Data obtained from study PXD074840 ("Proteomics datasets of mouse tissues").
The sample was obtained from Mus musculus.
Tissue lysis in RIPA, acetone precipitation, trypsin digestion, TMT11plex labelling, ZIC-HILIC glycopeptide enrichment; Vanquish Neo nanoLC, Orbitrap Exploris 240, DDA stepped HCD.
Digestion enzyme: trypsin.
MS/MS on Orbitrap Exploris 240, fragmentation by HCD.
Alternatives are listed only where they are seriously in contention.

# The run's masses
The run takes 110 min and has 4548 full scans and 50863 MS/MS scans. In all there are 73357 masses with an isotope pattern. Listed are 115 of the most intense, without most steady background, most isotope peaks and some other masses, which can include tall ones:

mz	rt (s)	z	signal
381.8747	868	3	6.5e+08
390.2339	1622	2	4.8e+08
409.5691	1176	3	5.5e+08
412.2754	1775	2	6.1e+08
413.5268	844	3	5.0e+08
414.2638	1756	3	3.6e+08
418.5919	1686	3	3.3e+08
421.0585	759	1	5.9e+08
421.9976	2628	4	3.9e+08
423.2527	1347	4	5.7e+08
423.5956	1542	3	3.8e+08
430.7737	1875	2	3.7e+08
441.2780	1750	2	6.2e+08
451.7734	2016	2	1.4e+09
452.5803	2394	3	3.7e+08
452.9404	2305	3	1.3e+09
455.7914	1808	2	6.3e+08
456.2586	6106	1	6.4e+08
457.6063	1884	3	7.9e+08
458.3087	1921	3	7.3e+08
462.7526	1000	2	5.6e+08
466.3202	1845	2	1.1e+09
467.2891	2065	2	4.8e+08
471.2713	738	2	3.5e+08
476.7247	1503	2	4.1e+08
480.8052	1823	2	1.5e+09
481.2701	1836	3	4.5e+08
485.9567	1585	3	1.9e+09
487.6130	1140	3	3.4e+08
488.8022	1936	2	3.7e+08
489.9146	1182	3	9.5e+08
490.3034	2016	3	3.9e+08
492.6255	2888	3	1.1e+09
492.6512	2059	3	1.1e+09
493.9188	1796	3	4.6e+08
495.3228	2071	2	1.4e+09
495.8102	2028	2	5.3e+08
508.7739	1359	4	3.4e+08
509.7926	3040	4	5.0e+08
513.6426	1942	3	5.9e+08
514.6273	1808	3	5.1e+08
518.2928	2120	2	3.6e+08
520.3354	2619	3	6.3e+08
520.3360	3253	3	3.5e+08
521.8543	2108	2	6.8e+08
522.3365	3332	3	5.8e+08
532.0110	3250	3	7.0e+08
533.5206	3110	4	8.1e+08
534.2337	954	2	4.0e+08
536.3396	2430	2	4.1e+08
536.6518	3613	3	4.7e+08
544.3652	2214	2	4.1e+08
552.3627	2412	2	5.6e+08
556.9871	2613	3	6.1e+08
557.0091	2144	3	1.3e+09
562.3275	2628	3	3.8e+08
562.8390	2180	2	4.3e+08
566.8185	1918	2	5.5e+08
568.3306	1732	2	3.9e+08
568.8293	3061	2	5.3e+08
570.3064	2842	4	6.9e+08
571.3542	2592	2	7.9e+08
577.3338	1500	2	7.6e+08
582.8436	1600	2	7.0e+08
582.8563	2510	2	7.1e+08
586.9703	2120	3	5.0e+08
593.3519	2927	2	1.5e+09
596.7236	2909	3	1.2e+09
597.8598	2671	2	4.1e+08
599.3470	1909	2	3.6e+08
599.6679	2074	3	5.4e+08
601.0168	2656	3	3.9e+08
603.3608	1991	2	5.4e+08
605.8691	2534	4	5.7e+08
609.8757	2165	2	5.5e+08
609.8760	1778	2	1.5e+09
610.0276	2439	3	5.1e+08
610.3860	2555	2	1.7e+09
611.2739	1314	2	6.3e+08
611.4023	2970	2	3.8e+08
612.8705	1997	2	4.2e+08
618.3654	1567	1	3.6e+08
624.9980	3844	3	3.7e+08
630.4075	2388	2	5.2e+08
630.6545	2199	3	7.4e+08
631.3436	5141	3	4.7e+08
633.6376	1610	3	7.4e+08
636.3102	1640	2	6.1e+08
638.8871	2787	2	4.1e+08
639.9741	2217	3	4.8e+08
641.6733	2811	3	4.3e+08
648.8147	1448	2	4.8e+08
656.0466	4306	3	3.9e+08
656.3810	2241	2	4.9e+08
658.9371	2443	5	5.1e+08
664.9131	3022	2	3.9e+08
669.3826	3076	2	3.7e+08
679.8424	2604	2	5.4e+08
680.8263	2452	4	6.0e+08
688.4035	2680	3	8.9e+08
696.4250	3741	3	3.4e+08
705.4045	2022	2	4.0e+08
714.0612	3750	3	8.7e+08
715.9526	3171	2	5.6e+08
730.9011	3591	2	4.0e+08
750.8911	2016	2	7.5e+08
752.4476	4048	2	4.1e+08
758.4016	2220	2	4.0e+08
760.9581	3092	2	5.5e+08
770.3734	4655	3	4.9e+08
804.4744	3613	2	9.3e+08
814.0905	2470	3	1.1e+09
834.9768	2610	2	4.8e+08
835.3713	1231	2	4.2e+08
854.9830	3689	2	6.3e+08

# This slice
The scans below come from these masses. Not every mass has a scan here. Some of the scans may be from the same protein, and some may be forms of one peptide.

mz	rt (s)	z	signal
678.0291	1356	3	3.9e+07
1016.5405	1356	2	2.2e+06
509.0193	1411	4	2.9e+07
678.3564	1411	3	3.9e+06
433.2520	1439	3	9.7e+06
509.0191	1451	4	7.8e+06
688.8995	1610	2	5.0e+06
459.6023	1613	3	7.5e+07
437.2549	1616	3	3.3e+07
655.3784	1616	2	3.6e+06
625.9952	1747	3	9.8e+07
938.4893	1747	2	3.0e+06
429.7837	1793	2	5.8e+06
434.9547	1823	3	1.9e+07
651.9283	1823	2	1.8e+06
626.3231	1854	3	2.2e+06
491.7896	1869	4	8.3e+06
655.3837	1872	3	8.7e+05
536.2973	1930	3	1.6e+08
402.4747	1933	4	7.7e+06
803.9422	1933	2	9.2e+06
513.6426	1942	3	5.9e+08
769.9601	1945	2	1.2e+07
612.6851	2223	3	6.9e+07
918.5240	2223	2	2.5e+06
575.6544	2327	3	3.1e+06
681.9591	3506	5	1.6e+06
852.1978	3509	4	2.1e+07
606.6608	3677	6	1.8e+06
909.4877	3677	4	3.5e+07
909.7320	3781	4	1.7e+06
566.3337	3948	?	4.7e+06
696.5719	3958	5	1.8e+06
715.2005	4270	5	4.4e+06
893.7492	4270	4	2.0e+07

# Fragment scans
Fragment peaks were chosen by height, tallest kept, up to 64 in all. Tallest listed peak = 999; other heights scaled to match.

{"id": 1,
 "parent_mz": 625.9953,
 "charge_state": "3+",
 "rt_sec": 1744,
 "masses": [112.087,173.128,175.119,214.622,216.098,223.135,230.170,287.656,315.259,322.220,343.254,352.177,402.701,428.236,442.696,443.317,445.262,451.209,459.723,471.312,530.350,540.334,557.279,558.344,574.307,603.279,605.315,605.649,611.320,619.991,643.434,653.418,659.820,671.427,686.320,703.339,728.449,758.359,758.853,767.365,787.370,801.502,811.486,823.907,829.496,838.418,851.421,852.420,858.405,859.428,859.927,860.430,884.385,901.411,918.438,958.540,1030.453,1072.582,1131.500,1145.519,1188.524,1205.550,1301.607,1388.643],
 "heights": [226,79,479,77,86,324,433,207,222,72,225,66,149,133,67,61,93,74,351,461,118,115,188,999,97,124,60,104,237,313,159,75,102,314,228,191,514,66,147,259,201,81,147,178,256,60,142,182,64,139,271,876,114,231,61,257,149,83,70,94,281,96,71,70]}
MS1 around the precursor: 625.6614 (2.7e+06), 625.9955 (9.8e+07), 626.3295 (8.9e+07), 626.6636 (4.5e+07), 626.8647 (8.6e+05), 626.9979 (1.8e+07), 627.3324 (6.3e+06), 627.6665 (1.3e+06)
Peaks accounted for: 175.119 y1+, 445.262 y3+, 223.135 y3++, 574.307 y4+, 287.656 y4++, 352.177 y5++, 402.701 y6++, 918.438 y7+, 459.723 y7++, 1205.550 y10+, 603.279 y10++, 659.820 y11++, 767.365 y13++, 343.254 b1+, 471.312 b2+, 558.344 b3+, 671.427 b4+, 728.449 b5+, 829.496 b6+, 958.540 b7+, 1072.582 b8+, 428.236 y3-NH3+, 214.622 y3-NH3++, 557.279 y4-NH3+, 686.320 y5-NH3+, 787.370 y6-NH3+, 901.411 y7-NH3+, 451.209 y7-NH3++, 1030.453 y8-NH3+, 1131.500 y9-NH3+, 1188.524 y10-NH3+, 1301.607 y11-NH3+, 1388.643 y12-NH3+, 758.359 y13-H2O++, 758.853 y13-NH3++, 540.334 b3-H2O+, 653.418 b4-H2O+, 811.486 b6-H2O+, 315.259 a1+, 443.317 a2+, 530.350 a3+, 643.434 a4+, 801.502 a6+, 619.991 parent-H2O+++, 216.098 internal QS, 112.087 imm R-NH3, 230.170 whole tag
Peptide call: (+229.16)-LQSIGTENTEENRR
Confidence in the match: almost certain, 99%

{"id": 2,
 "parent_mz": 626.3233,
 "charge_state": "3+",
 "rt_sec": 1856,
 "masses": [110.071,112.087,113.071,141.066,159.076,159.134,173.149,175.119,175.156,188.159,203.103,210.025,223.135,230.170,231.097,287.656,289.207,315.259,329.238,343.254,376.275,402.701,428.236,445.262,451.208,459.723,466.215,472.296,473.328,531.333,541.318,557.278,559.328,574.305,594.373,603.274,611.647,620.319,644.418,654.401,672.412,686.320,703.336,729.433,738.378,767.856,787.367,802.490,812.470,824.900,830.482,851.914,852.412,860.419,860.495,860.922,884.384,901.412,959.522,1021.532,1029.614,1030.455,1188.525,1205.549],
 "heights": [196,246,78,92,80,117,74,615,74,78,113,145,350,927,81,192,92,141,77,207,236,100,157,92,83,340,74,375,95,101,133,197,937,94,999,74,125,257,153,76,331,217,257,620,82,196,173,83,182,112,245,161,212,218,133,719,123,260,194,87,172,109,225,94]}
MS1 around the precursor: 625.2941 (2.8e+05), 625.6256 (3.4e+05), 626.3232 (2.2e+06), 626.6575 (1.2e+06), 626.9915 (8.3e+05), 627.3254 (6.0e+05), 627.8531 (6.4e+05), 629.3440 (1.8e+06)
Compared with scan 1, this peptide measures about 0.98 Da heavier. Shared peaks include that scan's y3+, y3++, y4+, y4++, y6++, y7++, y10+ and y10++. Shifted by that mass: that scan's b2+ to 472.296, b3+ to 559.328, b4+ to 672.412, b5+ to 729.433, b6+ to 830.482.
Peaks accounted for: 175.119 y1+, 445.262 y3+, 223.135 y3++, 574.305 y4+, 287.656 y4++, 402.701 y6++, 459.723 y7++, 1205.549 y10+, 603.274 y10++, 767.856 y13++, 343.254 b1+, 472.296 b2+, 559.328 b3+, 672.412 b4+, 729.433 b5+, 830.482 b6+, 959.522 b7+, 428.236 y3-NH3+, 557.278 y4-NH3+, 686.320 y5-NH3+, 787.367 y6-NH3+, 901.412 y7-NH3+, 451.208 y7-NH3++, 1030.455 y8-NH3+, 1188.525 y10-NH3+, 541.318 b3-H2O+, 654.401 b4-H2O+, 812.470 b6-H2O+, 315.259 a1+, 531.333 a3+, 644.418 a4+, 802.490 a6+, 620.319 parent-H2O+++, 141.066 internal GT-H2O, 159.076 internal GT, 203.103 internal TE-CO, 231.097 internal TE, 112.087 imm R-NH3, 230.170 whole tag
Peptide call: (+229.16)-LQ(+0.98)SIGTENTEENRR
Confidence in the match: almost certain, 99%

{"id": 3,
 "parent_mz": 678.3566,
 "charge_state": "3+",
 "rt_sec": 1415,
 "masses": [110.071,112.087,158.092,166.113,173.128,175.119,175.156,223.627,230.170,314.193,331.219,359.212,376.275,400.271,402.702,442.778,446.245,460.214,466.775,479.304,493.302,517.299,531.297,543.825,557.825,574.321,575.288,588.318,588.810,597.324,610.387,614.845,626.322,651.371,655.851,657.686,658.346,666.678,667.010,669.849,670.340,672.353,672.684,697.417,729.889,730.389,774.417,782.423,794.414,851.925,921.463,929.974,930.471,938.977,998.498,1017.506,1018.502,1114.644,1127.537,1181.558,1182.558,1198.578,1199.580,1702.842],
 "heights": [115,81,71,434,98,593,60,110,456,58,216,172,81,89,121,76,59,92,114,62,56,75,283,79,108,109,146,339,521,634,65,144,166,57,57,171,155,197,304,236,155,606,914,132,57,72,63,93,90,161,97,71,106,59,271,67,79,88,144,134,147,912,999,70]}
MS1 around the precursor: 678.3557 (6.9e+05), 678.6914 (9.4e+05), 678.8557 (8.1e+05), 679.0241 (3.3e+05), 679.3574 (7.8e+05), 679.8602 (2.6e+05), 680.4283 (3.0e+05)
Peaks accounted for: 175.119 y1+, 331.219 y2+, 166.113 y2++, 446.245 y3+, 223.627 y3++, 575.288 y4+, 460.214 y7++, 442.778 b6++, 493.302 b7++, 1114.644 b8+, 557.825 b8++, 614.845 b9++, 729.889 b11++, 794.414 b12++, 1702.842 b13+, 851.925 b13++, 929.974 b14++, 158.092 y1-NH3+, 314.193 y2-NH3+, 610.387 b3-NH3+, 697.417 b4-NH3+, 921.463 b14-NH3++, 672.353 parent-H2O+++, 672.684 parent-NH3+++, 112.087 imm R-NH3, 230.170 whole tag, 730.389 b11++ M+1, 930.471 b14++ M+1
Peptide call: (+229.16)-RLQSIGTENTEEN(+0.98)RR
Confidence in the match: almost certain, 99%

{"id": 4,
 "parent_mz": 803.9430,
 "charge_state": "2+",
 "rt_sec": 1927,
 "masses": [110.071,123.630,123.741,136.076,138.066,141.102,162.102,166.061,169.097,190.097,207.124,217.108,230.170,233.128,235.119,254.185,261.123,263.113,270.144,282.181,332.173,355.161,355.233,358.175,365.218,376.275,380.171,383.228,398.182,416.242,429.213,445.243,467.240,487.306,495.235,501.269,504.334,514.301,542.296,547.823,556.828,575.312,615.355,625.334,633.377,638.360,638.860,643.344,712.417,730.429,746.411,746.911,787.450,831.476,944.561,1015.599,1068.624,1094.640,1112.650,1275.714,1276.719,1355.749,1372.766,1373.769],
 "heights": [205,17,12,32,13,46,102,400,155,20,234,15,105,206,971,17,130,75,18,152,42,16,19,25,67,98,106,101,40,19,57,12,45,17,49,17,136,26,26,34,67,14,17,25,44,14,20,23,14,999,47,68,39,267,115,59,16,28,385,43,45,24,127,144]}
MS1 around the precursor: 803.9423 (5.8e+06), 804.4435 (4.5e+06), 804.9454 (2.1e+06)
Peaks accounted for: 376.275 y1+, 504.334 y2+, 633.377 y3+, 730.429 y4+, 831.476 y5+, 944.561 y6+, 1015.599 y7+, 1112.650 y8+, 556.828 y8++, 1275.714 y9+, 638.360 y9++, 1372.766 y10+, 235.119 b2+, 332.173 b3+, 495.235 b4+, 487.306 y2-NH3+, 712.417 y4-H2O+, 1094.640 y8-H2O+, 547.823 y8-H2O++, 1355.749 y10-NH3+, 746.411 y11-H2O++, 217.108 b2-H2O+, 207.124 a2+, 467.240 a4+, 141.102 internal PA-CO, 169.097 internal PA, 233.128 internal PY-CO, 261.123 internal PY, 282.181 internal PAL, 355.161 internal PEQ, 358.175 internal PYP, 383.228 internal PALT, 398.182 internal HPY, 429.213 internal PYPA, 445.243 internal YPAL, 542.296 internal PYPAL, 643.344 internal PYPALT, 110.071 imm H, 136.076 imm Y, 230.170 whole tag, 638.860 y9++ M+1, 746.911 y11-H2O++ M+1, 1276.719 y9+ M+1, 1373.769 y10+ M+1
Peptide call: PHPYPALTPEQK(+229.16)
Confidence in the match: almost certain, 99%

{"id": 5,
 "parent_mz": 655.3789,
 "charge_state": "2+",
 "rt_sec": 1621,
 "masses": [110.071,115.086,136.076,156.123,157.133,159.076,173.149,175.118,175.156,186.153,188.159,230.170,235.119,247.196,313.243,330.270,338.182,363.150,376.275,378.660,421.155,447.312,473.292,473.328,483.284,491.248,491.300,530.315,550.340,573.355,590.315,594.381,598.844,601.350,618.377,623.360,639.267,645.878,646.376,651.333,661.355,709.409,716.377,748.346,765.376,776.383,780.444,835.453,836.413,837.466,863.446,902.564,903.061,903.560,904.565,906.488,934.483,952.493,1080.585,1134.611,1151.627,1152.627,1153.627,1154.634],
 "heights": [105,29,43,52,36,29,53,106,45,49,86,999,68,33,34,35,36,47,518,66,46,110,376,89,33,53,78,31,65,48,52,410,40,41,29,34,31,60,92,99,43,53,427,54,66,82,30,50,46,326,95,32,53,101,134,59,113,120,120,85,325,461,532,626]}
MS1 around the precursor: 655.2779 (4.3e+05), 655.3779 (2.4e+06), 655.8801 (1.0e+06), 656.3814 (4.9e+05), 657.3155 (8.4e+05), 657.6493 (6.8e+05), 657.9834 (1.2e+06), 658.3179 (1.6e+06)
Peaks accounted for: 376.275 y1+, 447.312 y2+, 594.381 y3+, 709.409 y4+, 780.444 y5+, 837.466 y6+, 952.493 y7+, 473.292 b2+, 530.315 b3+, 601.350 b4+, 716.377 b5+, 863.446 b6+, 934.483 b7+, 330.270 a1+, 573.355 a4+, 835.453 a6+, 906.488 a7+, 646.376 parent-H2O++, 230.170 whole tag
Peptide call: K(+229.16)DGADFAK(+229.16)
Confidence in the match: highly likely, 90%

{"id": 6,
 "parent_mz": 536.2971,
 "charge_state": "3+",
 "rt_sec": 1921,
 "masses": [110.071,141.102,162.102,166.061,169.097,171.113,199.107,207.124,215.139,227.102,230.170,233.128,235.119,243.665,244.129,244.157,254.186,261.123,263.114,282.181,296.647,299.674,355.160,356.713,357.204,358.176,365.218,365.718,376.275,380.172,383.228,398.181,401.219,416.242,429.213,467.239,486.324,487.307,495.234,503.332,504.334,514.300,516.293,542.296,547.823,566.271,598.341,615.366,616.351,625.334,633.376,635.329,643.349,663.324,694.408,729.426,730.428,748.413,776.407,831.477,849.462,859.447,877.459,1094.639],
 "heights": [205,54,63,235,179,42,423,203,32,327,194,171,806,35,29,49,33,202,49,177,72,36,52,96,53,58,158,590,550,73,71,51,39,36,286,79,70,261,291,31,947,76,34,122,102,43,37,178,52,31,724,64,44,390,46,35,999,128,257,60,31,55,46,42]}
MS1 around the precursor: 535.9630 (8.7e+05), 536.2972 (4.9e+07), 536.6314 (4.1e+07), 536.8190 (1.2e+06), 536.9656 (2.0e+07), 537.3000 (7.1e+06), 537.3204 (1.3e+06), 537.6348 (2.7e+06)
The same neutral mass as scan 4, in a different charge state and at about the same time. Shared peaks include that scan's b2+, b4+, y1+, y2+, y3+, y4+ and y5+.
Peaks accounted for: 376.275 y1+, 504.334 y2+, 633.376 y3+, 730.428 y4+, 365.718 y4++, 831.477 y5+, 416.242 y5++, 235.119 b2+, 495.234 b4+, 296.647 b5++, 663.324 b6+, 776.407 b7+, 877.459 b8+, 486.324 y2-H2O+, 487.307 y2-NH3+, 244.157 y2-NH3++, 615.366 y3-H2O+, 616.351 y3-NH3+, 356.713 y4-H2O++, 357.204 y4-NH3++, 1094.639 y8-H2O+, 547.823 y8-H2O++, 859.447 b8-H2O+, 207.124 a2+, 467.239 a4+, 635.329 a6+, 748.413 a7+, 849.462 a8+, 141.102 internal PA-CO, 169.097 internal PA, 171.113 internal TP-CO, 199.107 internal TP, 215.139 internal LT, 227.102 internal PE, 233.128 internal PY-CO, 261.123 internal PY, 282.181 internal PAL, 355.160 internal PEQ, 358.176 internal PYP, 383.228 internal PALT, 398.181 internal HPY, 429.213 internal PYPA, 542.296 internal PYPAL, 110.071 imm H, 230.170 whole tag
Peptide call: PHPYPALTPEQK(+229.16)
Confidence in the match: almost certain, 98%

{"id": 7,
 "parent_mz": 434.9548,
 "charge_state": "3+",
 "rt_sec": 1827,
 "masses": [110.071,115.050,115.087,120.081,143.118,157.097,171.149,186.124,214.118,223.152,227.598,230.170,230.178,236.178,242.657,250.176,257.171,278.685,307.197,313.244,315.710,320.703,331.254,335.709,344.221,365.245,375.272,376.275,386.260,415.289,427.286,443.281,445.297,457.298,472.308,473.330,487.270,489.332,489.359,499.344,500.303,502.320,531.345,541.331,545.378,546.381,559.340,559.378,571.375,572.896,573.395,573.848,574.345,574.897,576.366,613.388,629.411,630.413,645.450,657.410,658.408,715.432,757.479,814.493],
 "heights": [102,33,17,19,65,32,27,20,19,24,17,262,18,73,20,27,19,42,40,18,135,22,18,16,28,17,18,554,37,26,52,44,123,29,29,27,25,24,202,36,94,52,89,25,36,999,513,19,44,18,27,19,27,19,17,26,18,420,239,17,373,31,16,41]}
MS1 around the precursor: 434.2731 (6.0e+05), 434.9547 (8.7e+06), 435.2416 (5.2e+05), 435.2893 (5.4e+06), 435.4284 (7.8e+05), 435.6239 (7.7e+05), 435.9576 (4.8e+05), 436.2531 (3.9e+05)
Peaks accounted for: 376.275 y1+, 489.359 y2+, 546.381 y3+, 645.450 y4+, 445.297 b2+, 223.152 b2++, 502.320 b3+, 559.340 b4+, 658.408 b5+, 757.479 b6+, 814.493 b7+, 427.286 b2-H2O+, 242.657 b3-H2O++, 541.331 b4-H2O+, 320.703 b5-H2O++, 531.345 a4+, 630.413 a5+, 115.050 internal GG, 157.097 internal GV, 214.118 internal GGV, 415.289 internal K(+229.16)G, 472.308 internal K(+229.16)GG, 571.375 internal K(+229.16)GGV, 230.170 whole tag
Peptide call: SK(+229.16)GGVVGIK(+229.16)
Confidence in the match: almost certain, 99%

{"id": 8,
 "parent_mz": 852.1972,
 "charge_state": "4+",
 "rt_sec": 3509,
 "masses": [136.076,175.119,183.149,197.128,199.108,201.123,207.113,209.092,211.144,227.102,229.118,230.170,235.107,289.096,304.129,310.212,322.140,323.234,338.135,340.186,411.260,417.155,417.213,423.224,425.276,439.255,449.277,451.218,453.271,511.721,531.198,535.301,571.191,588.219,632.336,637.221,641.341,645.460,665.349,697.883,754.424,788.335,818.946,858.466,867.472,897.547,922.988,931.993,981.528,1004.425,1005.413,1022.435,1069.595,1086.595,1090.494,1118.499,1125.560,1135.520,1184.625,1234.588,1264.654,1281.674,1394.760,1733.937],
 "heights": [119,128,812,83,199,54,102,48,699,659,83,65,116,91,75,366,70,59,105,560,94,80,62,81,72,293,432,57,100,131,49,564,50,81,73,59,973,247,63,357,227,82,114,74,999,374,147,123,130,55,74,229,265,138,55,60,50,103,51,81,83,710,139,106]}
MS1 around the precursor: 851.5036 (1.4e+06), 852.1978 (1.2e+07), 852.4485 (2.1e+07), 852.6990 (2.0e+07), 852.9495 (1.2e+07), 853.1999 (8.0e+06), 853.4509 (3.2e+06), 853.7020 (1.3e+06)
Peaks accounted for: 175.119 y1+, 645.460 y3+, 323.234 y3++, 897.547 y5+, 449.277 y5++, 1069.595 y7+, 535.301 y7++, 1184.625 y8+, 1281.674 y9+, 641.341 y9++, 1394.760 y10+, 697.883 y10++, 754.424 y11++, 818.946 y12++, 1733.937 y13+, 867.472 y13++, 931.993 y14++, 981.528 y15++, 1086.595 y17++, 235.107 b2+, 322.140 b3+, 1022.435 b9+, 1135.520 b10+, 1234.588 b11+, 1264.654 y9-NH3+, 632.336 y9-H2O++, 858.466 y13-H2O++, 922.988 y14-H2O++, 304.129 b3-H2O+, 417.213 b4-H2O+, 1004.425 b9-H2O+, 1005.413 b9-NH3+, 1118.499 b10-NH3+, 207.113 a2+, 183.149 internal PI-CO, 197.128 internal VP, 199.108 internal EP-CO, 201.123 internal SI, 209.092 internal EP-H2O, 211.144 internal PI, 227.102 internal EP, 229.118 internal VE, 289.096 internal C(+57.02)Q, 310.212 internal IVP, 340.186 internal PEI, 417.155 internal C(+57.02)QQ, 439.255 internal PIVE, 453.271 internal PEIL, 531.198 internal C(+57.02)QQN, 637.221 internal PDGDHD, 665.349 internal PIVEPE, 136.076 imm Y, 230.170 whole tag
Peptide call: YASIC(+57.02)QQNGIVPIVEPEILPDGDHDLK(+229.16)R
Confidence in the match: almost certain, 99%

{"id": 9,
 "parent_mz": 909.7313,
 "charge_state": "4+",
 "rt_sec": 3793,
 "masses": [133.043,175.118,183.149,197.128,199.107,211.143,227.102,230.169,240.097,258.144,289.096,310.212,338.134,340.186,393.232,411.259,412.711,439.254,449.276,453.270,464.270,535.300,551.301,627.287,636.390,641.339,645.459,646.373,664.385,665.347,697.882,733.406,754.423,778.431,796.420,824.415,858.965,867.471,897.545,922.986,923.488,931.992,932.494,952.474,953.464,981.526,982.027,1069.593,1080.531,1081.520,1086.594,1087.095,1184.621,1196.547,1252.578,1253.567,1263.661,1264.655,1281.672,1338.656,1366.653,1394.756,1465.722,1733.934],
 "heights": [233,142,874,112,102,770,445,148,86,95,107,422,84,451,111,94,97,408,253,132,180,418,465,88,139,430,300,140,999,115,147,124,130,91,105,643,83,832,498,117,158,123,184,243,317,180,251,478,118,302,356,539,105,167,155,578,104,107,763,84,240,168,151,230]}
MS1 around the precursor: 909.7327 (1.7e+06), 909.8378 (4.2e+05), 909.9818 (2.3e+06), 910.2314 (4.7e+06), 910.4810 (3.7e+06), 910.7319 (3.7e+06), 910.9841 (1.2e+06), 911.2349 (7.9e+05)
Compared with scan 8, the neutral mass is about 230.14 Da heavier. Recurring here: scan 8's y10+, y10++, y11++, y13+, y13++, y14++, y15++ and y17++. Shifted by that mass: scan 8's b9+ to 1252.578.
Peaks accounted for: 175.118 y1+, 645.459 y3+, 897.545 y5+, 449.276 y5++, 1069.593 y7+, 535.300 y7++, 1184.621 y8+, 1281.672 y9+, 641.339 y9++, 1394.756 y10+, 697.882 y10++, 754.423 y11++, 1733.934 y13+, 867.471 y13++, 931.992 y14++, 981.526 y15++, 1086.594 y17++, 393.232 b1+, 464.270 b2+, 551.301 b3+, 664.385 b4+, 824.415 b5+, 952.474 b6+, 1080.531 b7+, 1252.578 b9+, 1263.661 y9-H2O+, 1264.655 y9-NH3+, 858.965 y13-NH3++, 922.986 y14-H2O++, 646.373 b4-H2O+, 636.390 a4+, 796.420 a5+, 183.149 internal PI-CO, 197.128 internal VP, 199.107 internal EP-CO, 211.143 internal PI, 227.102 internal EP, 289.096 internal C(+57.02)Q, 310.212 internal IVP, 340.186 internal PEI, 439.254 internal PIVE, 453.270 internal PEIL, 665.347 internal PIVEPE, 133.043 imm C(cam), 230.169 whole tag, 923.488 y14-H2O++ M+1, 932.494 y14++ M+1, 982.027 y15++ M+1, 1087.095 y17++ M+1
Peptide call: (+229.16)-YASIC(+57.02)QQN(+0.98)GIVPIVEPEILPDGDHDLK(+229.16)R
Confidence in the match: more likely than not, 80%
Other possibilities: (+229.16)-YASIC(+57.02)QQ(+0.98)NGIVPIVEPEILPDGDHDLK(+229.16)R, less likely, 15%; (+229.16)-YASIC(+57.02)Q(+0.98)QNGIVPIVEPEILPDGDHDLK(+229.16)R, less likely, 5%
The peaks do not settle the modification site.

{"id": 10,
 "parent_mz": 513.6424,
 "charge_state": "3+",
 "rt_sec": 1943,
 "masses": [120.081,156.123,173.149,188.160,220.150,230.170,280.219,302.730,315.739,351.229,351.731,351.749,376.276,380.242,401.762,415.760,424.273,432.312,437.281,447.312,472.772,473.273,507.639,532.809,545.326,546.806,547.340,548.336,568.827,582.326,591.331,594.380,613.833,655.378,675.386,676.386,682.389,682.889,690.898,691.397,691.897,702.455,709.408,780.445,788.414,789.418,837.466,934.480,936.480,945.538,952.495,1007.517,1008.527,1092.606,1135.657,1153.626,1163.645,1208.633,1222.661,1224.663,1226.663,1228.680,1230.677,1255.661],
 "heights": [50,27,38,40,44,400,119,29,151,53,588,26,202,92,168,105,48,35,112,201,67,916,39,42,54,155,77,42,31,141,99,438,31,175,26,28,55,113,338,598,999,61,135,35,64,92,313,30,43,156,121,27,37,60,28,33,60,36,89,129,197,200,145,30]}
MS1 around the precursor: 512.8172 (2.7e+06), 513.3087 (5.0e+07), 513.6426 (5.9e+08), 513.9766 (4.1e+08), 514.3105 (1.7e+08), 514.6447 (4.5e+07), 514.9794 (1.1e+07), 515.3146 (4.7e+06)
Compared with scan 5, this peptide measures about 229.16 Da heavier. The peaks in common include that scan's y1+, y2+, y3+, y4+, y5+, y6+ and y7+. Moved by the same mass: that scan's b2+ to 702.455, b5+ to 945.538, b6+ to 1092.606, b7+ to 1163.645.
Peaks accounted for: 376.276 y1+, 447.312 y2+, 594.380 y3+, 709.408 y4+, 780.445 y5+, 837.466 y6+, 952.495 y7+, 702.455 b2+, 351.731 b2++, 380.242 b3++, 415.760 b4++, 945.538 b5+, 473.273 b5++, 1092.606 b6+, 546.806 b6++, 1163.645 b7+, 582.326 b7++, 691.397 y4-H2O+, 934.480 y7-H2O+, 1135.657 a7+, 507.639 parent-H2O+++, 120.081 imm F, 230.170 whole tag
Peptide call: (+229.16)-K(+229.16)DGADFAK(+229.16)
Confidence in the match: almost certain, 99%

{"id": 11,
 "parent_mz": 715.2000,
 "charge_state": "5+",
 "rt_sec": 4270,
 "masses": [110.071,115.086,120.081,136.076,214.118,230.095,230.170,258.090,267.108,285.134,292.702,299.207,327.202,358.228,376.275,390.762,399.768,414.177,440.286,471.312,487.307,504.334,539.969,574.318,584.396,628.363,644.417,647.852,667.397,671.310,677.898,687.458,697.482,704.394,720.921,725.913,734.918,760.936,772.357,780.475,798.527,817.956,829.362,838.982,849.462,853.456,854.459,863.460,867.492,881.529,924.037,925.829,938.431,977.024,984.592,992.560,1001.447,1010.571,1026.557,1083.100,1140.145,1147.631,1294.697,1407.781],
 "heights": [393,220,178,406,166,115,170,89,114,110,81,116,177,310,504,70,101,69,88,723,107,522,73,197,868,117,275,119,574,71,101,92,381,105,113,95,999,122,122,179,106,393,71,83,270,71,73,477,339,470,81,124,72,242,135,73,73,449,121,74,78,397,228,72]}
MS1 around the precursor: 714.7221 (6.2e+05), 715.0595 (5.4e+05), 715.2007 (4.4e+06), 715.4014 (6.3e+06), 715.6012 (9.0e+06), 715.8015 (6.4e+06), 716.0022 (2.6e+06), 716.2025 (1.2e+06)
Peaks accounted for: 376.275 y1+, 504.334 y2+, 667.397 y3+, 780.475 y4+, 881.529 y5+, 1010.571 y6+, 1147.631 y7+, 574.318 y7++, 1294.697 y8+, 647.852 y8++, 1407.781 y9+, 704.394 y9++, 760.936 y10++, 838.982 y12++, 867.492 y13++, 924.037 y14++, 358.228 b1+, 471.312 b2+, 584.396 b3+, 697.482 b4+, 798.527 b5+, 984.592 b7+, 628.363 b9++, 677.898 b10++, 734.918 b11++, 863.460 b13++, 977.024 b16++, 1026.557 b17++, 1083.100 b18++, 487.307 y2-NH3+, 992.560 y6-H2O+, 725.913 b11-H2O++, 854.459 b13-H2O++, 214.118 internal VN, 230.095 internal PC(+57.02)-CO, 258.090 internal PC(+57.02), 267.108 internal HE, 285.134 internal FH, 327.202 internal IGGV, 414.177 internal FHE, 110.071 imm H, 120.081 imm F, 136.076 imm Y, 230.170 whole tag
Peptide call: (+229.16)-QLLLTADDRVNPC(+57.02)IGGVILFHETLYQK(+229.16)
Confidence in the match: almost certain, 99%

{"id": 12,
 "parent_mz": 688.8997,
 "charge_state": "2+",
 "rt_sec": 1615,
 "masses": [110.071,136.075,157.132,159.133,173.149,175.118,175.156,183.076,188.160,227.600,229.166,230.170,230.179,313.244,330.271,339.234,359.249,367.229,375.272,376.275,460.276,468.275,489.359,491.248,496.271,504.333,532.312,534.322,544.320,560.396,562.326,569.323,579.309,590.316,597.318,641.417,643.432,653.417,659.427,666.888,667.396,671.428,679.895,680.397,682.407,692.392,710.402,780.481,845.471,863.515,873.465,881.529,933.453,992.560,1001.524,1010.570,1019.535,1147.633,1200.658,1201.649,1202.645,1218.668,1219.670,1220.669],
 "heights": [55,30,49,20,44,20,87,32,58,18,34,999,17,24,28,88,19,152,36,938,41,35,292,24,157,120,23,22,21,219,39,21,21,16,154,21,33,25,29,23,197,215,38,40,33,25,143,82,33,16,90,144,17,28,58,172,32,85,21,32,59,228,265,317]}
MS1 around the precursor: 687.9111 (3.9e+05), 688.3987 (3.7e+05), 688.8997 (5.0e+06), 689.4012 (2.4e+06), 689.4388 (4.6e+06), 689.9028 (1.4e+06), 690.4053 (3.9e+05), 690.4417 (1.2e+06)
Relative to scan 11, this peptide measures about 2195.18 Da lighter. Recurring here: scan 11's y1+, y2+, y3+, y4+, y5+ and y6+.
Peaks accounted for: 376.275 y1+, 504.333 y2+, 667.396 y3+, 780.481 y4+, 881.529 y5+, 1010.570 y6+, 367.229 b1+, 496.271 b2+, 597.318 b3+, 710.402 b4+, 873.465 b5+, 1001.524 b6+, 359.249 y1-NH3+, 863.515 y5-H2O+, 992.560 y6-H2O+, 579.309 b3-H2O+, 692.392 b4-H2O+, 339.234 a1+, 468.275 a2+, 569.323 a3+, 682.407 a4+, 845.471 a5+, 679.895 parent-H2O++, 110.071 imm H, 136.075 imm Y, 230.170 whole tag, 680.397 parent-H2O++ M+1
Peptide call: (+229.16)-HETLYQK(+229.16)
Confidence in the match: almost certain, 99%

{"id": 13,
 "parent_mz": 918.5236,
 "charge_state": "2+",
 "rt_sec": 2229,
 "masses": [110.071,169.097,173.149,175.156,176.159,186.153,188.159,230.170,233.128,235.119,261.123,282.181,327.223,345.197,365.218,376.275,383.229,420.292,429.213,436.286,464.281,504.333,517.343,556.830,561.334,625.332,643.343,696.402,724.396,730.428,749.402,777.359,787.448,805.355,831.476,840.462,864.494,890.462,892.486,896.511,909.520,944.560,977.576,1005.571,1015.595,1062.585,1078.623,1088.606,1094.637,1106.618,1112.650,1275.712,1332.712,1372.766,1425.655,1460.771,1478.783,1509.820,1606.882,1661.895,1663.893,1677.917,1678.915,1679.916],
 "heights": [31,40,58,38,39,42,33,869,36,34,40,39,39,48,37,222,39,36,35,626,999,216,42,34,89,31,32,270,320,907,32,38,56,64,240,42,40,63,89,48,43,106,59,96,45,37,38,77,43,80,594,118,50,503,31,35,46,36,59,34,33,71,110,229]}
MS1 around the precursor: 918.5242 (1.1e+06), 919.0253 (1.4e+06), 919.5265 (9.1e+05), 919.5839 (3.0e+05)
Compared with scan 4, this peptide measures about 229.16 Da heavier. Shared peaks include scan 4's y4+, y5+, y6+, y7+, y8+, y8++, y9+ and y10+. Moved by the same mass: that scan's b2+ to 464.281, b3+ to 561.334, b4+ to 724.396.
Peaks accounted for: 376.275 y1+, 504.333 y2+, 730.428 y4+, 831.476 y5+, 944.560 y6+, 1015.595 y7+, 1112.650 y8+, 556.830 y8++, 1275.712 y9+, 1372.766 y10+, 1509.820 y11+, 327.223 b1+, 464.281 b2+, 561.334 b3+, 724.396 b4+, 892.486 b6+, 1005.571 b7+, 1106.618 b8+, 1332.712 b10+, 1460.771 b11+, 1094.637 y8-H2O+, 1088.606 b8-H2O+, 436.286 a2+, 696.402 a4+, 864.494 a6+, 977.576 a7+, 1078.623 a8+, 909.520 parent-H2O++, 169.097 internal PA, 233.128 internal PY-CO, 235.119 internal HP, 261.123 internal PY, 282.181 internal PAL, 383.229 internal PALT, 429.213 internal PYPA, 643.343 internal PYPALT, 110.071 imm H, 230.170 whole tag
Peptide call: (+229.16)-PHPYPALTPEQK(+229.16)
Confidence in the match: almost certain, 99%

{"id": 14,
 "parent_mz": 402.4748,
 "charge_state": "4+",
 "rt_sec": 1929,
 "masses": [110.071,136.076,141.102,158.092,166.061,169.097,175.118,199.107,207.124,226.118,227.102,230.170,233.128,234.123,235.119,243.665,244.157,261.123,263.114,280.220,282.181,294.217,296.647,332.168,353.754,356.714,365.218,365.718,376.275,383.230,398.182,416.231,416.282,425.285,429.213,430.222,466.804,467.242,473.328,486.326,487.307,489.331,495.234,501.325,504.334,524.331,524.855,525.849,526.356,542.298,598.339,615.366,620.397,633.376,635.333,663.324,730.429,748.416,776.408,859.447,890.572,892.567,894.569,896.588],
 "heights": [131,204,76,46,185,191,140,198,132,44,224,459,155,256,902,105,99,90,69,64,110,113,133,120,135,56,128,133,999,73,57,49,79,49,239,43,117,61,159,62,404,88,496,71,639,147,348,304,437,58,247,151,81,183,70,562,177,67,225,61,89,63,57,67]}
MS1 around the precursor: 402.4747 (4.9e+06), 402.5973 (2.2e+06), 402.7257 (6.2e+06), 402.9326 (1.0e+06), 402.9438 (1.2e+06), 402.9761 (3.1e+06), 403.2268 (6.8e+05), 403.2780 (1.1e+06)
Same neutral mass as scan 6, in a different charge state and at about the same time. Recurring here: scan 6's b5++, b6+, b7+, y1+, y2+, y3+, y4+ and y4++.
Peaks accounted for: 376.275 y1+, 504.334 y2+, 633.376 y3+, 730.429 y4+, 365.718 y4++, 235.119 b2+, 332.168 b3+, 495.234 b4+, 296.647 b5++, 663.324 b6+, 776.408 b7+, 486.326 y2-H2O+, 487.307 y2-NH3+, 244.157 y2-NH3++, 615.366 y3-H2O+, 356.714 y4-H2O++, 859.447 b8-H2O+, 430.222 b8-H2O++, 207.124 a2+, 467.242 a4+, 635.333 a6+, 748.416 a7+, 141.102 internal PA-CO, 169.097 internal PA, 199.107 internal TP, 227.102 internal PE, 233.128 internal PY-CO, 261.123 internal PY, 282.181 internal PAL, 383.230 internal PALT, 398.182 internal HPY, 429.213 internal PYPA, 542.298 internal PYPAL, 110.071 imm H, 136.076 imm Y, 230.170 whole tag
Peptide call: PHPYPALTPEQK(+229.16)
Confidence in the match: almost certain, 99%

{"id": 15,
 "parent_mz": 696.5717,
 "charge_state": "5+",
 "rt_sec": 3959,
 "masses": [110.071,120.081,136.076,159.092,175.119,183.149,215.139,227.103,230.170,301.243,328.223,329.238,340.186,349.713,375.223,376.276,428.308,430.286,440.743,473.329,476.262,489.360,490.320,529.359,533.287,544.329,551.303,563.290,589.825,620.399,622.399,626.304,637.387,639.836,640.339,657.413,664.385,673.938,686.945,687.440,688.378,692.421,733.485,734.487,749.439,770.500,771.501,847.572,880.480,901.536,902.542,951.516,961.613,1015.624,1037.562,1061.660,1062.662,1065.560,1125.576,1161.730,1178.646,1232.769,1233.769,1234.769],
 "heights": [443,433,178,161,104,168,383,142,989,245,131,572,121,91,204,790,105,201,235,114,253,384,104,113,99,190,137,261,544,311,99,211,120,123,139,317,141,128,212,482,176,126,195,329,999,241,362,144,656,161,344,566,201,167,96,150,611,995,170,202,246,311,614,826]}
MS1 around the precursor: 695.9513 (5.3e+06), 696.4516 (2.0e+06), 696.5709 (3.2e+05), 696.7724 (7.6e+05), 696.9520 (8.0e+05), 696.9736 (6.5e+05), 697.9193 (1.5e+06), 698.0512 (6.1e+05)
Peaks accounted for: 376.276 y1+, 489.360 y2+, 1125.576 y8+, 563.290 y8++, 551.303 b3+, 664.385 b4+, 533.287 b3-H2O+, 110.071 imm H, 136.076 imm Y, 230.170 whole tag
Peptide call: (+229.16)-YASIC(+57.02)QQNGIVPIVEPEILPDGDHDLK(+229.16)
Confidence in the match: about even, 60%

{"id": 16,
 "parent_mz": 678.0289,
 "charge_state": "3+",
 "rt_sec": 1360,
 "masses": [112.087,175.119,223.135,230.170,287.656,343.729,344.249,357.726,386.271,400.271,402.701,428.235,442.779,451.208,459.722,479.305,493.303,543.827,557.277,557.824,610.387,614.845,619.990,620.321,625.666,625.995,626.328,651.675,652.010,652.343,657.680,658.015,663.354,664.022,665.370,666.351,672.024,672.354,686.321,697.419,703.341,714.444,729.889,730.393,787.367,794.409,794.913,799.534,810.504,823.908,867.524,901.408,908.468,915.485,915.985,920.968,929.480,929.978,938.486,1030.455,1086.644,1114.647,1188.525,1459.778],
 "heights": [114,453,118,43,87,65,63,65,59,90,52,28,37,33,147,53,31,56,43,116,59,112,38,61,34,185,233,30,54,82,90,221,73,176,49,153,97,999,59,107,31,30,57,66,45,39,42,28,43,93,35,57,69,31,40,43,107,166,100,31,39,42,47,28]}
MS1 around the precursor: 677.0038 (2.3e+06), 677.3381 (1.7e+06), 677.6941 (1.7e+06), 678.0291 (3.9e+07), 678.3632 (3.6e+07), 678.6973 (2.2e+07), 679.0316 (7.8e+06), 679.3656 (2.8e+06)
Against scan 3, this peptide measures about 0.98 Da lighter. The peaks in common include scan 3's b6++, b7++, b8+, b8++, b9++, b11++, b12++ and y1+. Moved by the same mass, divided by the ion's charge: scan 3's b14++ to 929.480, y3++ to 223.135, y7++ to 459.722.
Peaks accounted for: 175.119 y1+, 223.135 y3++, 287.656 y4++, 703.341 y5+, 402.701 y6++, 459.722 y7++, 823.908 y14++, 386.271 b1+, 714.444 b4+, 357.726 b4++, 442.779 b6++, 493.303 b7++, 1114.647 b8+, 557.824 b8++, 614.845 b9++, 665.370 b10++, 729.889 b11++, 794.409 b12++, 929.480 b14++, 428.235 y3-NH3+, 557.277 y4-NH3+, 686.321 y5-NH3+, 787.367 y6-NH3+, 901.408 y7-NH3+, 451.208 y7-NH3++, 1030.455 y8-NH3+, 1188.525 y10-NH3+, 610.387 b3-NH3+, 697.419 b4-NH3+, 810.504 b5-NH3+, 867.524 b6-NH3+, 920.968 b14-NH3++, 1086.644 a8+, 672.024 parent-H2O+++, 672.354 parent-NH3+++, 112.087 imm R-NH3, 230.170 whole tag, 730.393 b11++ M+1, 794.913 b12++ M+1, 929.978 b14++ M+1
Peptide call: (+229.16)-RLQSIGTENTEENRR
Confidence in the match: almost certain, 99%

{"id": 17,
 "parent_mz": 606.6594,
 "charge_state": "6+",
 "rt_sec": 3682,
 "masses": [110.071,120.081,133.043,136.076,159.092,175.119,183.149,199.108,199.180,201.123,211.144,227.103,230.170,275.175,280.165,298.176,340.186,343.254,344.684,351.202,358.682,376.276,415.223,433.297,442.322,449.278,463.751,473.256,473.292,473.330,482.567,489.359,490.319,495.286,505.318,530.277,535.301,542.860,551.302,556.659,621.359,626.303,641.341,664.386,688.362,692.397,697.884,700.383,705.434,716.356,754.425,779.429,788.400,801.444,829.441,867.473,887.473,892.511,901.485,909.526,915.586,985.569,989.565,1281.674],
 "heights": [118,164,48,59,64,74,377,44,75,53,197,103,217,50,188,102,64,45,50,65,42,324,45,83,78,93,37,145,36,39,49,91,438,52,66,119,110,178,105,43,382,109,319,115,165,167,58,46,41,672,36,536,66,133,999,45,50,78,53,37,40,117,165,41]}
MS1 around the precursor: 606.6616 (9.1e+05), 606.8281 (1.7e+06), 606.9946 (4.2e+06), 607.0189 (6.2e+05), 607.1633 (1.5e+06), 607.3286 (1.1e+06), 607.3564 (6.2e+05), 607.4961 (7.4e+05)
Relative to scan 8, this peptide measures about 229.15 Da heavier. The peaks in common include that scan's y1+, y5++, y7++, y9+, y9++, y10++, y11++ and y13++. Shifted by that mass: scan 8's b3+ to 551.302.
Peaks accounted for: 175.119 y1+, 449.278 y5++, 535.301 y7++, 1281.674 y9+, 641.341 y9++, 697.884 y10++, 754.425 y11++, 867.473 y13++, 551.302 b3+, 664.386 b4+, 110.071 imm H, 133.043 imm C(cam), 136.076 imm Y, 230.170 whole tag
Peptide call: (+229.16)-YASIC(+57.02)QQNGIVPIVEPEILPDGDHDLK(+229.16)R
Confidence in the match: highly likely, 90%

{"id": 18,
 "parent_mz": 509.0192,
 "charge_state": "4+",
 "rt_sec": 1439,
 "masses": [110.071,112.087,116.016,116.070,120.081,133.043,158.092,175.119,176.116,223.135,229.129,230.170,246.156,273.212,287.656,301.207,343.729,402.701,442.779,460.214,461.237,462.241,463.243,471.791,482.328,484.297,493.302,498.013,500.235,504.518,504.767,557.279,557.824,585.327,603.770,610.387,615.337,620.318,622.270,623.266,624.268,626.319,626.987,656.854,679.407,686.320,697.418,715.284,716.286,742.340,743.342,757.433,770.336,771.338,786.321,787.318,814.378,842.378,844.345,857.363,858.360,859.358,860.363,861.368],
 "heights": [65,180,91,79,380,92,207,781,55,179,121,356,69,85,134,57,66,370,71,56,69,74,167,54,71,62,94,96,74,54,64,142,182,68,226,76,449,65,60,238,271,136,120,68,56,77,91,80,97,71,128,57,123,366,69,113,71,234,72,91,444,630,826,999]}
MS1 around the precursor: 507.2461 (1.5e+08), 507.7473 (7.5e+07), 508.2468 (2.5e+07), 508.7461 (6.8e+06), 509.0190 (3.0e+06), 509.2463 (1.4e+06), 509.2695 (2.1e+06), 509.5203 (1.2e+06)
Same neutral mass as scan 3, in a different charge state and at about the same time. A modification may sit on another residue here, which would move the fragments between the two sites. Recurring here: scan 3's b6++, b7++, b8++, y1+ and y7++.
Peaks accounted for: 175.119 y1+, 223.135 y3++, 287.656 y4++, 402.701 y6++, 460.214 y7++, 603.770 y10++, 442.779 b6++, 493.302 b7++, 557.824 b8++, 615.337 b9++, 620.318 b14+++, 158.092 y1-NH3+, 557.279 y4-NH3+, 686.320 y5-NH3+, 482.328 b2-NH3+, 610.387 b3-NH3+, 697.418 b4-NH3+, 484.297 b7-H2O++, 656.854 b10-H2O++, 504.518 parent-H2O++++, 504.767 parent-NH3++++, 112.087 imm R-NH3, 230.170 whole tag
Peptide call: (+229.16)-RLQSIGTEN(+0.98)TEENRR
Confidence in the match: almost certain, 99%

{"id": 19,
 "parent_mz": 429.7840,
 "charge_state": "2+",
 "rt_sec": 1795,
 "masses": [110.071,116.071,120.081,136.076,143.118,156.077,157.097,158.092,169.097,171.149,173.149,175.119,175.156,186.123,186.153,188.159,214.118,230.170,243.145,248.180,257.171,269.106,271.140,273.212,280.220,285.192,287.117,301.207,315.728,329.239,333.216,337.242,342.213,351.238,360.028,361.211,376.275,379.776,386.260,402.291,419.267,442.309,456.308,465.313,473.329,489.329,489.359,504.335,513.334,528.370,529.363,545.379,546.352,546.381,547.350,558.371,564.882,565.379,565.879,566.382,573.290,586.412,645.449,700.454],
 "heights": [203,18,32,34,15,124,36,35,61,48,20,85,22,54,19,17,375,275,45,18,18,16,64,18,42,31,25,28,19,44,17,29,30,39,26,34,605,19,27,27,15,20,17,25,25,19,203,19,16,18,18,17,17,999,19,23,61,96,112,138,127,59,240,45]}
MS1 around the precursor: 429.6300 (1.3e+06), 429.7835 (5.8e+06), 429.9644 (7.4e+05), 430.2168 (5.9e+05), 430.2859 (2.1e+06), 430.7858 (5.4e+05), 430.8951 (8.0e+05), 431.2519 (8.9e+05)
Against scan 7, the neutral mass is about 444.29 Da lighter. The peaks in common include that scan's y1+, y2+, y3+ and y4+. Shifted by that mass: that scan's b5+ to 214.118 (b3+ here).
Peaks accounted for: 376.275 y1+, 489.359 y2+, 546.381 y3+, 645.449 y4+, 214.118 b3+, 528.370 y3-H2O+, 186.123 a3+, 157.097 internal GV, 230.170 whole tag
Peptide call: GGVVGIK(+229.16)
Confidence in the match: highly likely, 85%

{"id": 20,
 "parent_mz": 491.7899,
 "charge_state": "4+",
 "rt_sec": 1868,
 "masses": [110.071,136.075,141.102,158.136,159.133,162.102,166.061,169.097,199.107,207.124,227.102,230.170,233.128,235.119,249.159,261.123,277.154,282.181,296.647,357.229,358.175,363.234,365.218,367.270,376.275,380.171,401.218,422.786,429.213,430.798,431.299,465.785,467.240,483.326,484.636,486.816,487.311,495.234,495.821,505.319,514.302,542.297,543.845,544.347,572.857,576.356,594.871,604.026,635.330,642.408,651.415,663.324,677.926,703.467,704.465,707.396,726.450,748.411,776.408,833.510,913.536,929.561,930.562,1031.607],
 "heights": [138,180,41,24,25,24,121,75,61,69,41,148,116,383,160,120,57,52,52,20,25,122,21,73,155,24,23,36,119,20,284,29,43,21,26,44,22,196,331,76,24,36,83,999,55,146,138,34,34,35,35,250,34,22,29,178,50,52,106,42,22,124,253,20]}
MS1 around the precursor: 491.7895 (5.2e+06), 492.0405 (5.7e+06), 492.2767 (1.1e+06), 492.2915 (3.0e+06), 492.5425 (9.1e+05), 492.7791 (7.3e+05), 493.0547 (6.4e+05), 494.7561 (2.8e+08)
Compared with scan 4, the neutral mass is about 357.26 Da heavier. Shared peaks include scan 4's b2+, b4+ and y1+.
Peaks accounted for: 376.275 y1+, 367.270 y2++, 431.299 y3++, 495.821 y4++, 544.347 y5++, 363.234 y5+++, 594.871 y6++, 651.415 y7++, 235.119 b2+, 495.234 b4+, 296.647 b5++, 663.324 b6+, 776.408 b7+, 422.786 y3-NH3++, 486.816 y4-H2O++, 487.311 y4-NH3++, 642.408 y7-H2O++, 677.926 y8-H2O++, 726.450 y9-H2O++, 207.124 a2+, 467.240 a4+, 635.330 a6+, 748.411 a7+, 141.102 internal PA-CO, 169.097 internal PA, 199.107 internal TP, 227.102 internal PE, 233.128 internal PY-CO, 261.123 internal PY, 282.181 internal PAL, 358.175 internal PYP, 429.213 internal PYPA, 542.297 internal PYPAL, 110.071 imm H, 136.075 imm Y, 230.170 whole tag
Peptide call: PHPYPALTPEQK(+229.16)K(+229.16)
Confidence in the match: almost certain, 99%

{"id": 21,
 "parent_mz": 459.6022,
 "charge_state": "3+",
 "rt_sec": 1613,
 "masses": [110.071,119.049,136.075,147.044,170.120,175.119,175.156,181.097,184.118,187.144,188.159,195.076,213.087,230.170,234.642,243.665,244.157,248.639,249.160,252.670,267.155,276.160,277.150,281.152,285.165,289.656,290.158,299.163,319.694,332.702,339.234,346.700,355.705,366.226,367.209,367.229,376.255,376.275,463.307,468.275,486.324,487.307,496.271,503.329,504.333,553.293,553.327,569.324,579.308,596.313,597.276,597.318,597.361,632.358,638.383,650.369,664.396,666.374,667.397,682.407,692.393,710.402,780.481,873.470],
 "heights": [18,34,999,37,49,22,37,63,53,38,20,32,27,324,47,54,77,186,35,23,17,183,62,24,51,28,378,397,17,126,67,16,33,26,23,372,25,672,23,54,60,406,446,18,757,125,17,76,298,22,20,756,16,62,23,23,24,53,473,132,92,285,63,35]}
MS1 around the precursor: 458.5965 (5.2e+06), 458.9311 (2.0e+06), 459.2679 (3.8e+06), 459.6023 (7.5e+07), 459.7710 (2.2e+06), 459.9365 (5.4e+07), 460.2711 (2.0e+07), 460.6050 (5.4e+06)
Same neutral mass as scan 12, in a different charge state and at about the same time. Shared peaks include that scan's b2+, b3+, b4+, b5+, y1+, y2+, y3+ and y4+.
Peaks accounted for: 376.275 y1+, 504.333 y2+, 252.670 y2++, 667.397 y3+, 780.481 y4+, 367.229 b1+, 184.118 b1++, 496.271 b2+, 248.639 b2++, 597.318 b3+, 299.163 b3++, 710.402 b4+, 355.705 b4++, 873.470 b5+, 486.324 y2-H2O+, 487.307 y2-NH3+, 244.157 y2-NH3++, 650.369 y3-NH3+, 579.308 b3-H2O+, 290.158 b3-H2O++, 692.393 b4-H2O+, 346.700 b4-H2O++, 339.234 a1+, 468.275 a2+, 569.324 a3+, 682.407 a4+, 110.071 imm H, 136.075 imm Y, 230.170 whole tag
Peptide call: (+229.16)-HETLYQK(+229.16)
Confidence in the match: almost certain, 99%

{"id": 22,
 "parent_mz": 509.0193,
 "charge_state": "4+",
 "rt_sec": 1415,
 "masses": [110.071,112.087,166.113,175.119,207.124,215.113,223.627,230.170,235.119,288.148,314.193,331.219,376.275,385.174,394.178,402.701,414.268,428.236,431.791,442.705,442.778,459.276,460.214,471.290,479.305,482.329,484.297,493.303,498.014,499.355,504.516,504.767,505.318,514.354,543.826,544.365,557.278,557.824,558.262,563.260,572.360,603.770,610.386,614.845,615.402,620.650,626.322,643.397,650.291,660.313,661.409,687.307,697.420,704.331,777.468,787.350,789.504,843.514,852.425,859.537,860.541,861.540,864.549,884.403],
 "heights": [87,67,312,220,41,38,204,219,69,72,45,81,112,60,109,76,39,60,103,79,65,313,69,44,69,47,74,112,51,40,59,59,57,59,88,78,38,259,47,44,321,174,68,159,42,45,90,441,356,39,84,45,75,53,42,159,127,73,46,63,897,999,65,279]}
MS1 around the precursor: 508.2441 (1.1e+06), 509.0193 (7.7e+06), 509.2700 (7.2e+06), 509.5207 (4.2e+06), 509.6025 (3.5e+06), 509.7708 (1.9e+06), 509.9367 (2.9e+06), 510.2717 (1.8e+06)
The same neutral mass as scan 3, at another charge and at about the same time. Recurring here: that scan's b7++, b8++, b9++, y1+, y2+, y2++, y3++ and y7++.
Peaks accounted for: 175.119 y1+, 331.219 y2+, 166.113 y2++, 223.627 y3++, 288.148 y4++, 704.331 y5+, 460.214 y7++, 603.770 y10++, 660.313 y11++, 499.355 b2+, 414.268 b5++, 442.778 b6++, 493.303 b7++, 557.824 b8++, 614.845 b9++, 314.193 y2-NH3+, 428.236 y3-H2O+, 215.113 y3-NH3++, 557.278 y4-H2O+, 558.262 y4-NH3+, 687.307 y5-NH3+, 482.329 b2-NH3+, 610.386 b3-NH3+, 697.420 b4-NH3+, 484.297 b7-H2O++, 504.516 parent-H2O++++, 504.767 parent-NH3++++, 112.087 imm R-NH3, 230.170 whole tag
Peptide call: (+229.16)-RLQSIGTENTEEN(+0.98)RR
Confidence in the match: almost certain, 98%

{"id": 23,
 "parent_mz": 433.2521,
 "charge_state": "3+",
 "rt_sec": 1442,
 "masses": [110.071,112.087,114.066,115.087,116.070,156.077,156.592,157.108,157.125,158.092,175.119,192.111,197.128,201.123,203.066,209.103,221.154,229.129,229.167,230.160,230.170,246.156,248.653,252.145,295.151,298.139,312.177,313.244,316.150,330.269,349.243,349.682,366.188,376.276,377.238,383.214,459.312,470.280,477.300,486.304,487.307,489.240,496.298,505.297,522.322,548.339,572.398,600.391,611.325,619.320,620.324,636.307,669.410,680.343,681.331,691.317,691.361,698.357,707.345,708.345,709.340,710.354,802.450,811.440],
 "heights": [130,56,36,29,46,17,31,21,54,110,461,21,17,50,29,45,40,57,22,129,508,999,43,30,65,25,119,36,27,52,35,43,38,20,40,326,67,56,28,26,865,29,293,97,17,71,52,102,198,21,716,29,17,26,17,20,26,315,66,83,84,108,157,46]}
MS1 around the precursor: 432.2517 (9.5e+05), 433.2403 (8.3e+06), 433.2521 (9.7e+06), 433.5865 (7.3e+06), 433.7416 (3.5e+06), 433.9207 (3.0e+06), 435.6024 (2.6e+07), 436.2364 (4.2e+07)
Peaks accounted for: 175.119 y1+, 312.177 y2+, 156.592 y2++, 383.214 y3+, 192.111 y3++, 496.298 y4+, 248.653 y4++, 611.325 y5+, 698.357 y6+, 349.682 y6++, 811.440 y7+, 487.307 b2+, 600.391 b3+, 802.450 b5+, 157.108 y1-H2O+, 158.092 y1-NH3+, 295.151 y2-NH3+, 366.188 y3-NH3+, 680.343 y6-H2O+, 681.331 y6-NH3+, 470.280 b2-NH3+, 669.410 b4-H2O+, 330.269 a1+, 459.312 a2+, 572.398 a3+, 201.123 internal LS, 203.066 internal SD, 209.103 internal AH, 298.139 internal LSD-H2O, 316.150 internal LSD, 110.071 imm H, 112.087 imm R-NH3, 230.170 whole tag
Peptide call: K(+229.16)ELSDIAHR
Confidence in the match: highly likely, 90%
Other possibilities: (+229.16)-KELSDIAHR, less likely, 5%
The peaks do not settle the modification site.

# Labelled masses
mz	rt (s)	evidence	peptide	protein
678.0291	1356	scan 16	(+229.16)-RLQSIGTENTEENRR	Aldoa
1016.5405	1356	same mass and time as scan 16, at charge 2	(+229.16)-RLQSIGTENTEENRR	Aldoa
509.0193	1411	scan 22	(+229.16)-RLQSIGTENTEEN(+0.98)RR	Aldoa
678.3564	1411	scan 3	(+229.16)-RLQSIGTENTEEN(+0.98)RR	Aldoa
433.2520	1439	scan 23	K(+229.16)ELSDIAHR (site uncertain)	Aldoa
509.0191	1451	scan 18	(+229.16)-RLQSIGTEN(+0.98)TEENRR	Aldoa
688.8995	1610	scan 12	(+229.16)-HETLYQK(+229.16)	Aldoa (or a close relative)
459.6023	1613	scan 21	(+229.16)-HETLYQK(+229.16)	Aldoa (or a close relative)
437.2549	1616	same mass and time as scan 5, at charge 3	K(+229.16)DGADFAK(+229.16)	Aldoa (or a close relative)
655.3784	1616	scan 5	K(+229.16)DGADFAK(+229.16)	Aldoa (or a close relative)
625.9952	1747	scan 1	(+229.16)-LQSIGTENTEENRR	Aldoa
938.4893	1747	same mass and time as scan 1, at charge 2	(+229.16)-LQSIGTENTEENRR	Aldoa
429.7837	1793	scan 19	GGVVGIK(+229.16)	Aldoa
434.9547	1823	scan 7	SK(+229.16)GGVVGIK(+229.16)	Aldoa
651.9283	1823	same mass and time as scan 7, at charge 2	SK(+229.16)GGVVGIK(+229.16)	Aldoa
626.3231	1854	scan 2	(+229.16)-LQ(+0.98)SIGTENTEENRR	Aldoa
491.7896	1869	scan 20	PHPYPALTPEQK(+229.16)K(+229.16)	Aldoa
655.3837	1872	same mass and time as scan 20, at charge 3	PHPYPALTPEQK(+229.16)K(+229.16)	Aldoa
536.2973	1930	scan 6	PHPYPALTPEQK(+229.16)	Aldoa
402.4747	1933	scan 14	PHPYPALTPEQK(+229.16)	Aldoa
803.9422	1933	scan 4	PHPYPALTPEQK(+229.16)	Aldoa
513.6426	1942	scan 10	(+229.16)-K(+229.16)DGADFAK(+229.16)	Aldoa (or a close relative)
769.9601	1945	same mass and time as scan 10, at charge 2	(+229.16)-K(+229.16)DGADFAK(+229.16)	Aldoa (or a close relative)
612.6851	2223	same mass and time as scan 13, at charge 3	(+229.16)-PHPYPALTPEQK(+229.16)	Aldoa
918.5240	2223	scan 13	(+229.16)-PHPYPALTPEQK(+229.16)	Aldoa
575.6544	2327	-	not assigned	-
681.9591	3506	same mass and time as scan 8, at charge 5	YASIC(+57.02)QQNGIVPIVEPEILPDGDHDLK(+229.16)R	Aldoa (or a close relative)
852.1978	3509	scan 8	YASIC(+57.02)QQNGIVPIVEPEILPDGDHDLK(+229.16)R	Aldoa (or a close relative)
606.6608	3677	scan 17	(+229.16)-YASIC(+57.02)QQNGIVPIVEPEILPDGDHDLK(+229.16)R	Aldoa (or a close relative)
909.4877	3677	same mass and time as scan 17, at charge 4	(+229.16)-YASIC(+57.02)QQNGIVPIVEPEILPDGDHDLK(+229.16)R	Aldoa (or a close relative)
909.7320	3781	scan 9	(+229.16)-YASIC(+57.02)QQN(+0.98)GIVPIVEPEILPDGDHDLK(+229.16)R (site uncertain)	Aldoa (or a close relative)
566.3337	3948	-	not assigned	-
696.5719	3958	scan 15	(+229.16)-YASIC(+57.02)QQNGIVPIVEPEILPDGDHDLK(+229.16) (uncertain)	Aldoa (or a close relative), if the peptide is right
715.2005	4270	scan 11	(+229.16)-QLLLTADDRVNPC(+57.02)IGGVILFHETLYQK(+229.16)	Aldoa
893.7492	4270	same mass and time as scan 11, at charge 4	(+229.16)-QLLLTADDRVNPC(+57.02)IGGVILFHETLYQK(+229.16)	Aldoa

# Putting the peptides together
- Scans 1, 2, 3, 4, 5, 6, 7, 8, 9, 10, 11, 12, 13, 14, 16, 17, 18, 19, 20, 21, 22 and 23: 11 peptides of Fructose-bisphosphate aldolase A (Aldoa, P05064). These scans cover residues 2-22, 43-57, 61-87, 100-108, 140-147 and 174-201 of its 364 residues. 3 of the peptides could also come from a close relative. Scan 15 may belong here too.